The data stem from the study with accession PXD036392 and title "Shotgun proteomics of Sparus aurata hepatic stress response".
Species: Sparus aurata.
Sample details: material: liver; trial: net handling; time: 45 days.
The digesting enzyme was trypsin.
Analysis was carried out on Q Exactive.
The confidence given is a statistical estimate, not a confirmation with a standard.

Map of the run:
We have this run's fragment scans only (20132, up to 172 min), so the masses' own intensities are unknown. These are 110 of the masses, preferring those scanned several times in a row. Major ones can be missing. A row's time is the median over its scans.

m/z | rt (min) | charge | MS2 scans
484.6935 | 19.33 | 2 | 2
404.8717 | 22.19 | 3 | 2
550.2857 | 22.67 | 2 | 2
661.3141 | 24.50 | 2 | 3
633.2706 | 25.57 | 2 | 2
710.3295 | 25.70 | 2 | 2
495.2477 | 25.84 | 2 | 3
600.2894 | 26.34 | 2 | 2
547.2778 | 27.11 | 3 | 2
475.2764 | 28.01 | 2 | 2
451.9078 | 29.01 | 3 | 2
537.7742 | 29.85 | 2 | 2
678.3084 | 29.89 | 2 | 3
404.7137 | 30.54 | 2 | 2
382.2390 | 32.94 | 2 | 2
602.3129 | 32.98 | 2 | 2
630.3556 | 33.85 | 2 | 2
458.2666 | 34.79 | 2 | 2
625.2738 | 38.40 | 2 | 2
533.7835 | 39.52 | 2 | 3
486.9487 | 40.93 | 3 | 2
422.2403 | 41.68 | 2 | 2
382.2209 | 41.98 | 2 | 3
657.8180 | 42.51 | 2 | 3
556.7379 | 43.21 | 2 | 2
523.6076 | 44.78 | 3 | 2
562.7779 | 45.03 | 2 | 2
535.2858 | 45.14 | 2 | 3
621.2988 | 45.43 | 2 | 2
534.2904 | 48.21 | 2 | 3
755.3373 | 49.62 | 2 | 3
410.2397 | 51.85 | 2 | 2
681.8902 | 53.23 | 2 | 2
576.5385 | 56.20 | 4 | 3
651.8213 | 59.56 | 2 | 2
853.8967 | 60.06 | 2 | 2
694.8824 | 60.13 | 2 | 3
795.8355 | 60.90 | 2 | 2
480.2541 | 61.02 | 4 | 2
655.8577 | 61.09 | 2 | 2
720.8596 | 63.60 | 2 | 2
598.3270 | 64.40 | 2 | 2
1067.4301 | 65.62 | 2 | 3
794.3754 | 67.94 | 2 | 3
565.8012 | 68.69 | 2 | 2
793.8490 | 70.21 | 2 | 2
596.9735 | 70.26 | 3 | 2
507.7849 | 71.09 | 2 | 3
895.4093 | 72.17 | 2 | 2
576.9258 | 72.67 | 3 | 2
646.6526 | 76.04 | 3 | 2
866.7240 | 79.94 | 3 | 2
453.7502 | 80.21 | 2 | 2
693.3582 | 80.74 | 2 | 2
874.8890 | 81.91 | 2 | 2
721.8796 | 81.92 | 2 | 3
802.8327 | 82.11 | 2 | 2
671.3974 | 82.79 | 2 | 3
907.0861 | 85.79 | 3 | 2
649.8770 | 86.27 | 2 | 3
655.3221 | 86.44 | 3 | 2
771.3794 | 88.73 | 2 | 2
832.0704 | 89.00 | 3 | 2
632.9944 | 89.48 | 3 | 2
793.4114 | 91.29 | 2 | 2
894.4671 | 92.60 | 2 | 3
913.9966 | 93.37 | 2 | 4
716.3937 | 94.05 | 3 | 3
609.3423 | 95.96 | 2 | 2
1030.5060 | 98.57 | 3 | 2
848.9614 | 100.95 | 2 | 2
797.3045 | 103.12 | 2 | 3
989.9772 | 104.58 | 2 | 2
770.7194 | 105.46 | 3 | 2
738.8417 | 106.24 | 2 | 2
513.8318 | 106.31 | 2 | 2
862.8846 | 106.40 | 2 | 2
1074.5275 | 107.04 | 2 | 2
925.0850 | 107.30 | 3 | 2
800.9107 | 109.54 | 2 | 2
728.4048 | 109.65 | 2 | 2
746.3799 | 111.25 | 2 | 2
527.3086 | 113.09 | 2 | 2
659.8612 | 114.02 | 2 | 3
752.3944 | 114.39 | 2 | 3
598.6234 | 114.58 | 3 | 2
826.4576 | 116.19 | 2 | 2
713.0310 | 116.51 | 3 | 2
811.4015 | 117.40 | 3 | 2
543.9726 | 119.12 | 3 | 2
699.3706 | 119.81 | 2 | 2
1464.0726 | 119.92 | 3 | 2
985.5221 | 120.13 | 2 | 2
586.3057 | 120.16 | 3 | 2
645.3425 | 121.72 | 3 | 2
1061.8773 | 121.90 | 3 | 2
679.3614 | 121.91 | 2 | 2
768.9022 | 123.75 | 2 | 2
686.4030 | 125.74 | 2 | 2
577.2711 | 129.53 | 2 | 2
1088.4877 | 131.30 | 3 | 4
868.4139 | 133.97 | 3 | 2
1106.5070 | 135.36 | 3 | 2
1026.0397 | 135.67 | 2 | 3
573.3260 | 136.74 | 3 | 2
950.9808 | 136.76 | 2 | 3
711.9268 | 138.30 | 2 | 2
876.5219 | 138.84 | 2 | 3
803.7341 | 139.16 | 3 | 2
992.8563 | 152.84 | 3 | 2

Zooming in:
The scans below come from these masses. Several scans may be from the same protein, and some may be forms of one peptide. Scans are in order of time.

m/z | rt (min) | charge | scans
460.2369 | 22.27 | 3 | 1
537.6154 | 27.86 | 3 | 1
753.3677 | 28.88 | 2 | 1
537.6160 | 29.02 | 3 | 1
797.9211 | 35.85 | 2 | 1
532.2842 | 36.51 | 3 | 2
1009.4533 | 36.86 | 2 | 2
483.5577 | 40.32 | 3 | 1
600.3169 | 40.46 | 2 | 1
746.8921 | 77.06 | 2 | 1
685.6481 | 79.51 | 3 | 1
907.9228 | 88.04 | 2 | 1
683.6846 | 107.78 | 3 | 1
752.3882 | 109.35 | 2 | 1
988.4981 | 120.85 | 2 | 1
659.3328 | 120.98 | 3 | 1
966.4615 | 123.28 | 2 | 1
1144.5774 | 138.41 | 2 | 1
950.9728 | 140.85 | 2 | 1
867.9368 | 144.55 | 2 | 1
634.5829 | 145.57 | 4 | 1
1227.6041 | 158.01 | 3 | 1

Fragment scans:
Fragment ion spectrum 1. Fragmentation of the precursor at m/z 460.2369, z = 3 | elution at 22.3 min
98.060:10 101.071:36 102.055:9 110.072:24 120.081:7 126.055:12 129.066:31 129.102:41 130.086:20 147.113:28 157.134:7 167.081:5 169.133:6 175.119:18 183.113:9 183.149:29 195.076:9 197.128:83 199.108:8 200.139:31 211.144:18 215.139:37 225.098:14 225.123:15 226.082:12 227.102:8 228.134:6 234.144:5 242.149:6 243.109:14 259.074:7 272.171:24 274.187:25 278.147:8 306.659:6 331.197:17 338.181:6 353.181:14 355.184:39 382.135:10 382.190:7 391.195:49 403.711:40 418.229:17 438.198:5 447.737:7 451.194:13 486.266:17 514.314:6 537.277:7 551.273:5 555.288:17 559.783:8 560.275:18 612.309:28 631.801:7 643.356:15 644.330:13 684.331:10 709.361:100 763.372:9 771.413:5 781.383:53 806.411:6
Matched peaks: Imm-Q (101.071); a1 (102.055); Imm-H (110.072); y1-H2O (129.102); y1-NH3 (130.086); y1 (147.113); a2 (215.139); b2-H2O (225.123); y2 (234.144); y5^2+ (278.147); y3 (331.197); b3-H2O (353.181); y7-H2O^2+ (382.190); y7^2+ (391.195); y4 (418.229); y8^2+ (447.737); internal PEHS (451.194); y5-H2O (537.277); y5 (555.288); y10-H2O^2+ (559.783); y10-NH3^2+ (560.275); y6 (684.331); y7-H2O (763.372); y7 (781.383)
ID: EIQNLPEHSPSK
ID confidence: very strong, 99%
Close rivals: nothing close
Source protein: Endoplasmic reticulum oxidoreductase 1 beta (ERO1B, A0A671VA84)

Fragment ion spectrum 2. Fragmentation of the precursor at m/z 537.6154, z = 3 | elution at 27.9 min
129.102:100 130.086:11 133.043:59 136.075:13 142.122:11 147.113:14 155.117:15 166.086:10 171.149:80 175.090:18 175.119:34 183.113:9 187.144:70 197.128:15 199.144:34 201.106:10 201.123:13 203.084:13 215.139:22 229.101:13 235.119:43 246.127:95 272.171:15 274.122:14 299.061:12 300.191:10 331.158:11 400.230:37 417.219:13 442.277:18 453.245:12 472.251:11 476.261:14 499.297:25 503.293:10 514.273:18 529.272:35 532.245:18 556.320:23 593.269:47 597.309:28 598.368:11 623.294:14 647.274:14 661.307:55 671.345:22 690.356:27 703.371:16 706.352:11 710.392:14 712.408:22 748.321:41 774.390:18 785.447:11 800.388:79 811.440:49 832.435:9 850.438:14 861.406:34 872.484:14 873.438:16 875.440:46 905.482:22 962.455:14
Matched peaks: y1-H2O (129.102); y1-NH3 (130.086); y1 (147.113); b8^2+ (453.245); y5-CH4SO (472.251); y6-CH4SO (529.272); y6 (593.269); y7 (706.352); b8 (905.482)
ID: SKPHIQVDIGGGQM[Oxidation]K
ID confidence: weak, 60%
Close rivals: something else - weak, 40%
Source protein: Endoplasmic reticulum chaperone BIP (HSPA5, A0A671V0X6), if the peptide is right
Likely also present: C[Carbamidomethyl]LEDNPAVR [z=2] - y1 (175.119); b2 (274.122); y4 (442.277); y5 (556.320); y6 (671.345); y7 (800.388)

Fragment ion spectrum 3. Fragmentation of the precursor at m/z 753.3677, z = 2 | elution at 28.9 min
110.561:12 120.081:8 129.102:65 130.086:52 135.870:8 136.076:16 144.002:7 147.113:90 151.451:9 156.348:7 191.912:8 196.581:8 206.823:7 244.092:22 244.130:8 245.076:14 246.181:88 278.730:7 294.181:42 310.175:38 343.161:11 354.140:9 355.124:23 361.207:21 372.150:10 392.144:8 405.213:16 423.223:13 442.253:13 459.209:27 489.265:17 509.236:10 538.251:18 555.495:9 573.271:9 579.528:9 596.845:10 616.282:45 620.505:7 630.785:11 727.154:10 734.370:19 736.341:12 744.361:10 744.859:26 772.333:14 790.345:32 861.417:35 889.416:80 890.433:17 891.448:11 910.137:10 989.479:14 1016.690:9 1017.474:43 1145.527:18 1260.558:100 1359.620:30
Matched peaks: y1-H2O (129.102); y1-NH3 (130.086); y1 (147.113); internal QD (244.092); y2 (246.181); internal QDV (343.161); y3 (361.207); internal QQD (372.150); y4 (489.265); b9^2+ (509.236); b10^2+ (573.271); b5 (616.282); b11^2+ (630.785); prec-H2O^2+ (744.361); prec-NH3^2+ (744.859); b7-H2O (772.333); b7 (790.345); a8 (861.417); b8 (889.416); a9 (989.479); b9 (1017.474); b10 (1145.527); b11 (1260.558); b12 (1359.620)
ID: RTWGDSSVQQDVK
ID confidence: very strong, 99%
Close rivals: nothing close
Source protein: Endoplasmic reticulum chaperone BIP (HSPA5, A0A671V0X6)

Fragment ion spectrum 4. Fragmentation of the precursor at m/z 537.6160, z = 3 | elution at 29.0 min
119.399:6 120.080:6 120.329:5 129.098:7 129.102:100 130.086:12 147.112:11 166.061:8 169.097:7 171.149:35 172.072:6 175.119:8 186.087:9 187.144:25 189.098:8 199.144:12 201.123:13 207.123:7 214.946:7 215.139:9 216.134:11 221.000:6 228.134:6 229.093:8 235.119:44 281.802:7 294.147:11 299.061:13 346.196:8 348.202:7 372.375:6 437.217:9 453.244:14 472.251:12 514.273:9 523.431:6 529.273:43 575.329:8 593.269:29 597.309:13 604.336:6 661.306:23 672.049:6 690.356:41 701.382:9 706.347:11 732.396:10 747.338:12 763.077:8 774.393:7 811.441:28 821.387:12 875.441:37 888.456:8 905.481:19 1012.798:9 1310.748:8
Matched peaks: y1-H2O (129.102); y1-NH3 (130.086); y1 (147.112); b2 (216.134); y2 (294.147); b6^2+ (346.196); b8^2+ (453.244); y5-CH4SO (472.251); y6-CH4SO (529.273); y6 (593.269); y7 (706.347); y8 (821.387); b8-NH3 (888.456); b8 (905.481)
ID: SKPHIQVDIGGGQM[Oxidation]K
ID confidence: very strong, 99%
Close rivals: nothing close
Source protein: Endoplasmic reticulum chaperone BIP (HSPA5, A0A671V0X6)

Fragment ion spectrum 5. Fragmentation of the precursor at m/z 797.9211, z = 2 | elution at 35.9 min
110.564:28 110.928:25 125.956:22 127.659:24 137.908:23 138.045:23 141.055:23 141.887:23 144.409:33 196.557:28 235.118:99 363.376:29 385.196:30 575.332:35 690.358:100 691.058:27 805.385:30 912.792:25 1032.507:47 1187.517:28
Matched peaks: internal PHIQV (575.332); y7 (690.358); y8 (805.385); y10 (1032.507)
ID: SKPHIQVDIGGGQMK
ID confidence: weak, 60%
Close rivals: something else - weak, 40%
Source protein: Endoplasmic reticulum chaperone BIP (HSPA5, A0A671V0X6), if the peptide is right

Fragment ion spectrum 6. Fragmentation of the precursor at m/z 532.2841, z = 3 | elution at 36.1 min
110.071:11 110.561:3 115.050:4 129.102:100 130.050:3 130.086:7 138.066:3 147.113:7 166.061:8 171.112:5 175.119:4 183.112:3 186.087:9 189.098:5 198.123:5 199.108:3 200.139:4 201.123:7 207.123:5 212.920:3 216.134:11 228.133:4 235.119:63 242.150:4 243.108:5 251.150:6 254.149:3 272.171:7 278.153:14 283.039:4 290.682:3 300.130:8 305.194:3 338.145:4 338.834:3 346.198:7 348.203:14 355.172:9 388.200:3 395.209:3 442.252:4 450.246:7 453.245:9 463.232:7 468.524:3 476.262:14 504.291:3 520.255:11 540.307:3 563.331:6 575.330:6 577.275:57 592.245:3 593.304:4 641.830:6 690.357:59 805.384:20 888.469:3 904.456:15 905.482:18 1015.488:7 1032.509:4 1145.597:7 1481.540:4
Relative to scan 4, this peptide measures about 16.00 Da lighter. Recurring here: scan 4's b2, b6^2+, b8, b8^2+ and y1. Shifted by that mass: that scan's y2 to 278.153, y6 to 577.275, y7 to 690.357, y8 to 805.384.
Matched peaks: Imm-H (110.071); internal GG (115.050); y1-H2O (129.102); y1-NH3 (130.086); y1 (147.113); internal IG (171.112); internal GQ (186.087); b2-H2O (198.123); b2-NH3 (199.108); internal QV-CO (200.139); internal PH-CO (207.123); b2 (216.134); internal QV (228.133); internal PH (235.119); internal IQ (242.150); internal GGQ (243.108); internal HI (251.150); y2 (278.153); internal GGGQ (300.130); b6^2+ (346.198); internal PHI (348.203); y3-H2O (388.200); b4 (450.246); b8^2+ (453.245); y4 (463.232); internal PHIQ (476.262); y5 (520.255); b5 (563.331); internal PHIQV (575.330); y6 (577.275); y12^2+ (641.830); y7 (690.357); y8 (805.384); y9 (904.456); b8 (905.482); y10-NH3 (1015.488); y10 (1032.509); y11 (1145.597)
ID: SKPHIQVDIGGGQMK
ID confidence: very strong, 99%
Close rivals: nothing close
Source protein: Endoplasmic reticulum chaperone BIP (HSPA5, A0A671V0X6)

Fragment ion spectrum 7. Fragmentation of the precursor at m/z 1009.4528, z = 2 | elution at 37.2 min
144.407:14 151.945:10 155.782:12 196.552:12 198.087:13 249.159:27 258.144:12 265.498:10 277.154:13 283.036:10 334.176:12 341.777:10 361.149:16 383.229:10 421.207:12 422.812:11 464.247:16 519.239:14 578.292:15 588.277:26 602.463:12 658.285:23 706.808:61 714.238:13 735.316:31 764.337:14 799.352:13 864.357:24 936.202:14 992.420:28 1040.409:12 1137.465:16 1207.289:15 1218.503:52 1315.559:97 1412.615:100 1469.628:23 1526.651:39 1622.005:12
Matched peaks: a2 (249.159); y2-H2O (258.144); b2 (277.154); b3 (334.176); b4 (421.207); y4 (519.239); b7-H2O (588.277); y12^2+ (658.285); y13^2+ (706.808); y6 (735.316); y16^2+ (799.352); y7 (864.357); y9 (992.420); y11 (1218.503); y12 (1315.559); y13 (1412.615); y14 (1469.628); y15 (1526.651)
ID: LYGSAGGPPPEGAESEQDEK
ID confidence: very strong, 99%
Close rivals: nothing close
Source protein: Endoplasmic reticulum chaperone BIP (HSPA5, A0A671V0X6)

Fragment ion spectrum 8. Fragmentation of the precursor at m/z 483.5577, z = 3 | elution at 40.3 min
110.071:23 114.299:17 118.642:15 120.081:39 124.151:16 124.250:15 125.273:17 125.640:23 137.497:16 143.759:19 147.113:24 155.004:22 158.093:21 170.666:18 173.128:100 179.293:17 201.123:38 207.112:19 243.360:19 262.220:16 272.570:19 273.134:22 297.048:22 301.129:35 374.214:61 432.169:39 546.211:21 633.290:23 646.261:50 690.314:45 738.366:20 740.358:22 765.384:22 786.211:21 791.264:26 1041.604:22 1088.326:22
Matched peaks: Imm-H (110.071); y1-NH3 (158.093); a2 (273.134); b2 (301.129); y3 (374.214); b3 (432.169); y6 (633.290); b5 (646.261); y7 (690.314)
ID: YHMVDIGGSDAQR
ID confidence: very strong, 99%
Close rivals: nothing close
Source protein: Tetratricopeptide repeat protein 38 (TTC38, A0A671YTU2)

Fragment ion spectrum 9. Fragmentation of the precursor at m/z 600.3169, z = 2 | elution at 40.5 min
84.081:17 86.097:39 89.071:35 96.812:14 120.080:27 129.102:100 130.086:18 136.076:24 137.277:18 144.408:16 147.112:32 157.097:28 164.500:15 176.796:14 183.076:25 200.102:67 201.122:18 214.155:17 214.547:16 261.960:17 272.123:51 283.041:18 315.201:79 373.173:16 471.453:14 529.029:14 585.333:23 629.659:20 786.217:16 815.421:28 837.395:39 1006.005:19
Matched peaks: Imm-K-NH3 (84.081); Imm-L/I (86.097); a2 (129.102); y1-NH3 (130.086); y1 (147.112); b2 (157.097); internal AQ (200.102); y2-NH3 (201.122); b3 (272.123); y3 (315.201); internal TEAA (373.173); y6 (585.333); y8 (815.421)
ID: GVDLTEAAQPAK
ID confidence: very strong, 99%
Close rivals: nothing close
Source protein: small monomeric GTPase (RAB5A, A0A671V0R9)

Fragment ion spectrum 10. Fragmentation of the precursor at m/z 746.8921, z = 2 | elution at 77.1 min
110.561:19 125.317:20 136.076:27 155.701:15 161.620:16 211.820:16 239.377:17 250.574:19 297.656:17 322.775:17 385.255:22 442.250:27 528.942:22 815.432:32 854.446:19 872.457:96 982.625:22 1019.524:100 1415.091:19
Matched peaks: y3 (385.255); y7 (815.432); y8-H2O (854.446); y8 (872.457); y9 (1019.524)
ID: VSSSIFGTNNTPLR
ID confidence: strong, 90%
Close rivals: nothing close
Source protein: Isoleucine--tRNA ligase, cytoplasmic (IARS1, A0A671U5C9)

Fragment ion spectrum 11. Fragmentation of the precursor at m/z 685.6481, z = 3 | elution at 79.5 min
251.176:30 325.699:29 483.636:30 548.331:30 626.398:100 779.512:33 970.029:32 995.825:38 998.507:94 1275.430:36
Matched peaks: y5 (626.398); y8 (998.507)
ID: FADDMEGYKPC[Carbamidomethyl]DPQIIR
ID confidence: weak, 60%
Close rivals: something else - weak, 40%
Source protein: Spectrin beta chain (SPTBN1, A0A671WI59), if the peptide is right

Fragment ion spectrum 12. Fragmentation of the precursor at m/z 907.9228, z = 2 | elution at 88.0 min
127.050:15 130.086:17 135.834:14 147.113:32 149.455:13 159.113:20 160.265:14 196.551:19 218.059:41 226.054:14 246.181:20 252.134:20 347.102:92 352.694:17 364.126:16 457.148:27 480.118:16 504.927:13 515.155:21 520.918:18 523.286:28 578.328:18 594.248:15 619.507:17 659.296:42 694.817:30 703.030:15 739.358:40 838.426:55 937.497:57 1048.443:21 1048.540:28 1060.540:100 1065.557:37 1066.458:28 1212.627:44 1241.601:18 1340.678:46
Matched peaks: y1-NH3 (130.086); y1 (147.113); b2 (218.059); y2 (246.181); b3 (347.102); b4-H2O (457.148); b5-NH3 (515.155); y4 (523.286); y6 (739.358); y7 (838.426); y8 (937.497); y9 (1065.557); y10 (1212.627); y12 (1340.678)
ID: C[Carbamidomethyl]GEQGAFQVVTDNYVK
ID confidence: very strong, 99%
Close rivals: nothing close
Source protein: Isoleucine--tRNA ligase, cytoplasmic (IARS1, A0A671U5C9)

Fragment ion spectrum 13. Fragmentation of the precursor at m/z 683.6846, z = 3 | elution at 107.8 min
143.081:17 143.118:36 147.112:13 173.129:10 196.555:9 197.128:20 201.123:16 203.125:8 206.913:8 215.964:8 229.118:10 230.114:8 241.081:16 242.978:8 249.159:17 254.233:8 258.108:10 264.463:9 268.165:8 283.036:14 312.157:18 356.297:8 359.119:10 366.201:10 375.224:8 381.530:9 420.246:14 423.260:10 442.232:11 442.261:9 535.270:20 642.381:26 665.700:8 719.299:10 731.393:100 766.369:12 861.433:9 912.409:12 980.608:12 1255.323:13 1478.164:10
Matched peaks: y1 (147.112); a2 (249.159); internal PVD (312.157); internal DQD (359.119); y7^2+ (366.201); y4 (420.246); y5 (535.270); y7 (731.393); b7 (861.433)
ID: LYLDQDLTQEVPVDSSVK
ID confidence: strong, 90%
Close rivals: nothing close
Source protein: Isoleucine--tRNA ligase, cytoplasmic (IARS1, A0A671U5C9)

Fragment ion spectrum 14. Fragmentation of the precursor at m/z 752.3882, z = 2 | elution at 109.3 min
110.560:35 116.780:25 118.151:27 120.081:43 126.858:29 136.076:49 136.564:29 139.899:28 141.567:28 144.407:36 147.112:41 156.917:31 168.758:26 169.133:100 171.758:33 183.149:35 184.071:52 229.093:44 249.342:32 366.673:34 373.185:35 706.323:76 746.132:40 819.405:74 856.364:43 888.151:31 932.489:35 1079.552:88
Matched peaks: Imm-F (120.081); y1 (147.112); b2 (229.093); y6 (706.323); y7 (819.405); y8 (932.489); y9 (1079.552)
ID: NNPVFLISEDDLK
ID confidence: very strong, 99%
Close rivals: nothing close
Source protein: E3 UFM1-protein ligase 1 (UFL1, A0A671U920)

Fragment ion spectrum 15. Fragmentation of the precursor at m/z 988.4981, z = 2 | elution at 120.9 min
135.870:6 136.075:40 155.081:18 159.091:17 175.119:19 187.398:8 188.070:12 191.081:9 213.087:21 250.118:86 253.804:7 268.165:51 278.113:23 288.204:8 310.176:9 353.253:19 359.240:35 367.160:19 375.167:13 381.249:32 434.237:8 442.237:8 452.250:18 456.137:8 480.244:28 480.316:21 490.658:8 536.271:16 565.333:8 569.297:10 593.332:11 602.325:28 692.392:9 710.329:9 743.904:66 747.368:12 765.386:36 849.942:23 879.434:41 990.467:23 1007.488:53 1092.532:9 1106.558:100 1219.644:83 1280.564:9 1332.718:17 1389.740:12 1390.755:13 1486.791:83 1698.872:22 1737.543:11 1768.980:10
Matched peaks: Imm-Y (136.075); internal PG (155.081); y1 (175.119); internal PD (213.087); a2 (250.118); internal PGL (268.165); b2 (278.113); y2 (288.204); y3 (359.240); internal PDPG (367.160); b3 (375.167); internal PGLI (381.249); internal PDPGL (480.244); internal PGLIV (480.316); internal PDPGLI (593.332); y6 (602.325); y14^2+ (743.904); y7-H2O (747.368); y7 (765.386); y16^2+ (849.942); y8 (879.434); y9-NH3 (990.467); y9 (1007.488); y10 (1106.558); y11 (1219.644); y12 (1332.718); y13 (1389.740); y13 isotope (1390.755); y14 (1486.791); y16 (1698.872)
ID: NYPDPGLIVQNYGADALR
ID confidence: very strong, 99%
Close rivals: nothing close
Source protein: Isoleucine--tRNA ligase, cytoplasmic (IARS1, A0A671U5C9)

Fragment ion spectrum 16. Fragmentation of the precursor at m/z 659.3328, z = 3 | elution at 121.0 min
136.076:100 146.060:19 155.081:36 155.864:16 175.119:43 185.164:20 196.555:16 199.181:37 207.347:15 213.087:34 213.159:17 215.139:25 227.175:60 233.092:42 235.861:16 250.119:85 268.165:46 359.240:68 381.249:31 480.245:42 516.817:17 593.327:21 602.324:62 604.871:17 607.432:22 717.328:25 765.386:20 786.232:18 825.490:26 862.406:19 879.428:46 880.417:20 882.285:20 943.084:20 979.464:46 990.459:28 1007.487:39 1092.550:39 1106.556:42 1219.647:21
Same neutral mass as scan 15, in a different charge state and at about the same time. Shared peaks include scan 15's y1, y3, y6, y7, y8, y9, y10 and y11.
Matched peaks: Imm-Y (136.076); internal PG (155.081); y1 (175.119); internal IV-CO (185.164); internal LI-CO (199.181); internal PD (213.087); internal IV (213.159); internal LI (227.175); a2 (250.119); internal PGL (268.165); y3 (359.240); internal PGLI (381.249); internal PDPGL (480.245); internal PDPGLI (593.327); y6 (602.324); y7 (765.386); y8-NH3 (862.406); y8 (879.428); y9-NH3 (990.459); y9 (1007.487); y10 (1106.556); y11 (1219.647)
ID: NYPDPGLIVQNYGADALR
ID confidence: strong, 90%
Close rivals: nothing close
Source protein: Isoleucine--tRNA ligase, cytoplasmic (IARS1, A0A671U5C9)

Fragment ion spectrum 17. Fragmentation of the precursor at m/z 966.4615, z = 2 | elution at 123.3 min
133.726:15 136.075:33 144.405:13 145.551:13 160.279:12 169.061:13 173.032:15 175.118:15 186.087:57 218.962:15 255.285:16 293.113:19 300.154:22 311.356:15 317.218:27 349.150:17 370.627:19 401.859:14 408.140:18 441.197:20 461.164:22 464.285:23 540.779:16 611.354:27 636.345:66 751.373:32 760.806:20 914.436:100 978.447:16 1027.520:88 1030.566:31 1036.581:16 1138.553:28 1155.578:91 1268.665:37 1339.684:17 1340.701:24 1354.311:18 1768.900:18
Matched peaks: Imm-Y (136.075); b2-NH3 (169.061); y1 (175.118); b2 (186.087); internal YE (293.113); internal DAL (300.154); b3 (349.150); internal YED (408.140); b4-NH3 (461.164); y5 (636.345); y6 (751.373); y7 (914.436); y8 (1027.520); y9-NH3 (1138.553); y9 (1155.578); y10 (1268.665)
ID: GQYEDALQIYDSQVFR
ID confidence: very strong, 99%
Close rivals: nothing close
Source protein: Tetratricopeptide repeat protein 38 (TTC38, A0A671YTU2)

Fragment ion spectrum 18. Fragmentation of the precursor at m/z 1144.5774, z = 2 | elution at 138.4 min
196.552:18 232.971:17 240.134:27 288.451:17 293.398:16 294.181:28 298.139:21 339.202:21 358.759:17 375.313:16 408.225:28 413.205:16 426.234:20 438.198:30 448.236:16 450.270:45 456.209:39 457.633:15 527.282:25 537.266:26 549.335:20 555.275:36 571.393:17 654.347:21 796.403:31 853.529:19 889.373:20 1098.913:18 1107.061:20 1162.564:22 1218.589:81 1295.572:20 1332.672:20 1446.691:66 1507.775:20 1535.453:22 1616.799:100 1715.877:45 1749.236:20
Matched peaks: y2 (294.181); b3-H2O (298.139); y4 (450.270); b5-H2O (456.209); y5 (549.335); b6-H2O (555.275); b7-H2O (654.347); y7 (796.403); y11 (1218.589); y13 (1446.691); y15 (1616.799); y16 (1715.877)
ID: ESVGTVVGIDLGTTYSC[Carbamidomethyl]VGVFK
ID confidence: strong, 90%
Close rivals: nothing close
Source protein: Endoplasmic reticulum chaperone BIP (HSPA5, A0A671V0X6)

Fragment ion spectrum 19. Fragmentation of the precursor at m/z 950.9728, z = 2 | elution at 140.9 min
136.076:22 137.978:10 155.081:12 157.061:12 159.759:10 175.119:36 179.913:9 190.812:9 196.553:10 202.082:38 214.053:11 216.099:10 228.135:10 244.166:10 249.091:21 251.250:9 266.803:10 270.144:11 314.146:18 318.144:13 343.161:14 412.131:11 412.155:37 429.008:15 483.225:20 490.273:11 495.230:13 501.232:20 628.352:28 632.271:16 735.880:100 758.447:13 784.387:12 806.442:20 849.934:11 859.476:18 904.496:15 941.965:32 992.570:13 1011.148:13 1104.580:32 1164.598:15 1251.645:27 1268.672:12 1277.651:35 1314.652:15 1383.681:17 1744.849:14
Matched peaks: none
ID: unidentified

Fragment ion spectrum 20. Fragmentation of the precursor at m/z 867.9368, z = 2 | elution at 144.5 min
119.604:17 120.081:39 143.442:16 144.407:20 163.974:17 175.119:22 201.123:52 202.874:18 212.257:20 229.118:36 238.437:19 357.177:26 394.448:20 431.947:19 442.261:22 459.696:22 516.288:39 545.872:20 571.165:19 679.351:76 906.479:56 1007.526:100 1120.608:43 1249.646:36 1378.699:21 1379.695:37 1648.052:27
Matched peaks: y1 (175.119); a2 (201.123); b2 (229.118); b3 (357.177); y4 (516.288); y5 (679.351); y7 (906.479); y8 (1007.526); y9 (1120.608); y10 (1249.646); y11 (1378.699)
ID: DLQEEITNLYNNIR
ID confidence: very strong, 99%
Close rivals: nothing close
Source protein: E3 UFM1-protein ligase 1 (UFL1, A0A671U920)

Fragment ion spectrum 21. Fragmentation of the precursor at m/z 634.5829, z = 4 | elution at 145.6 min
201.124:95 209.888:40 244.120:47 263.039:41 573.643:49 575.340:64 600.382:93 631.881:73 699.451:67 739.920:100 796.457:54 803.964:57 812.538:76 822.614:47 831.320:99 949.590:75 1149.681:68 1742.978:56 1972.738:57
Matched peaks: b2 (201.124); y10^2+ (575.340); y5 (600.382); y11^2+ (631.881); y6 (699.451); y13^2+ (739.920); y14^2+ (796.457); y7 (812.538); b7 (831.320); y8 (949.590); y10 (1149.681)
ID: LSDC[Carbamidomethyl]PEEILSELAEHLVRPLSK
ID confidence: strong, 90%
Close rivals: nothing close
Source protein: E3 UFM1-protein ligase 1 (UFL1, A0A671U920)

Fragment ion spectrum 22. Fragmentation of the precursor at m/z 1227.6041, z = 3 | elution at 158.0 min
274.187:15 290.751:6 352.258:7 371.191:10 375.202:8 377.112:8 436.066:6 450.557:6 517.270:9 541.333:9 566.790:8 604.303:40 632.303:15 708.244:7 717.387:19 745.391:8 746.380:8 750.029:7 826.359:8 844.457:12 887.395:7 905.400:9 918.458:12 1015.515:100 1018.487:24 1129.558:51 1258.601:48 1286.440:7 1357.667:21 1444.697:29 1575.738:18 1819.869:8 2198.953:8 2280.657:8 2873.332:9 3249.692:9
Matched peaks: y2 (274.187); internal LAAD (371.191); internal NFL (375.202); internal C[Carbamidomethyl]TD (377.112); y4 (517.270); y5 (604.303); y6 (717.387); b8-H2O (887.395); b8 (905.400); y8 (918.458); y9 (1015.515); b9 (1018.487); y10 (1129.558); y11 (1258.601); y12 (1357.667); y13 (1444.697); y14 (1575.738); y16 (1819.869)
ID: TLC[Carbamidomethyl]TDVTNILVNFLAADLMMSVENPSNISNEVR
ID confidence: strong, 90%
Close rivals: nothing close
Source protein: E3 UFM1-protein ligase 1 (UFL1, A0A671U920)

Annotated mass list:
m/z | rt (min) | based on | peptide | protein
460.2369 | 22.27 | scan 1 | EIQNLPEHSPSK | ERO1B
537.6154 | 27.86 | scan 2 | SKPHIQVDIGGGQM[Oxidation]K (uncertain) | HSPA5, if the peptide is right
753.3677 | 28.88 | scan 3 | RTWGDSSVQQDVK | HSPA5
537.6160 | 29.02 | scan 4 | SKPHIQVDIGGGQM[Oxidation]K | HSPA5
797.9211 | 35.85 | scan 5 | SKPHIQVDIGGGQMK (uncertain) | HSPA5, if the peptide is right
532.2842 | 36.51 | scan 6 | SKPHIQVDIGGGQMK | HSPA5
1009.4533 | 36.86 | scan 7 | LYGSAGGPPPEGAESEQDEK | HSPA5
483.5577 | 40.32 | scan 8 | YHMVDIGGSDAQR | TTC38
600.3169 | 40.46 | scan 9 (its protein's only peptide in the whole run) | GVDLTEAAQPAK | RAB5A (rests on one peptide)
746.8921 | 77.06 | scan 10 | VSSSIFGTNNTPLR | IARS1
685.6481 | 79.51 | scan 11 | FADDMEGYKPC[Carbamidomethyl]DPQIIR (uncertain) | SPTBN1, if the peptide is right
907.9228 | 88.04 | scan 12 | C[Carbamidomethyl]GEQGAFQVVTDNYVK | IARS1
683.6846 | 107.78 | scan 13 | LYLDQDLTQEVPVDSSVK | IARS1
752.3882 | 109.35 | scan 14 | NNPVFLISEDDLK | UFL1
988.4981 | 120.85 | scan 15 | NYPDPGLIVQNYGADALR | IARS1
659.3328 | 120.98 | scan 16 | NYPDPGLIVQNYGADALR | IARS1
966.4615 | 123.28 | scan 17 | GQYEDALQIYDSQVFR | TTC38
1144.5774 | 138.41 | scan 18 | ESVGTVVGIDLGTTYSC[Carbamidomethyl]VGVFK | HSPA5
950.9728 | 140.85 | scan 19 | unknown | -
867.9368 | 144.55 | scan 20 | DLQEEITNLYNNIR | UFL1
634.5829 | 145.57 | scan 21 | LSDC[Carbamidomethyl]PEEILSELAEHLVRPLSK | UFL1
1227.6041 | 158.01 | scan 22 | TLC[Carbamidomethyl]TDVTNILVNFLAADLMMSVENPSNISNEVR | UFL1

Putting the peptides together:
- Scans 3, 4, 6, 7 and 18: 4 peptides of Endoplasmic reticulum chaperone BIP (HSPA5, A0A671V0X6). These scans cover residues 31-52, 107-119, 130-144 and 640-659 of its 662 residues. Scans 2 and 5 may belong here too.
- Scans 8 and 17: 2 peptides of Tetratricopeptide repeat protein 38 (TTC38, A0A671YTU2). These scans cover residues 268-283 and 405-417 of its 469 residues.
- Scans 10, 12, 13, 15 and 16: 4 peptides of Isoleucine--tRNA ligase, cytoplasmic (IARS1, A0A671U5C9). These scans cover residues 325-340, 633-650, 1148-1161 and 1259-1276 of its 1294 residues.
- Scans 14, 20, 21 and 22: 4 peptides of E3 UFM1-protein ligase 1 (UFL1, A0A671U920). These scans cover residues 390-402, 495-516, 544-557 and 581-613 of its 798 residues.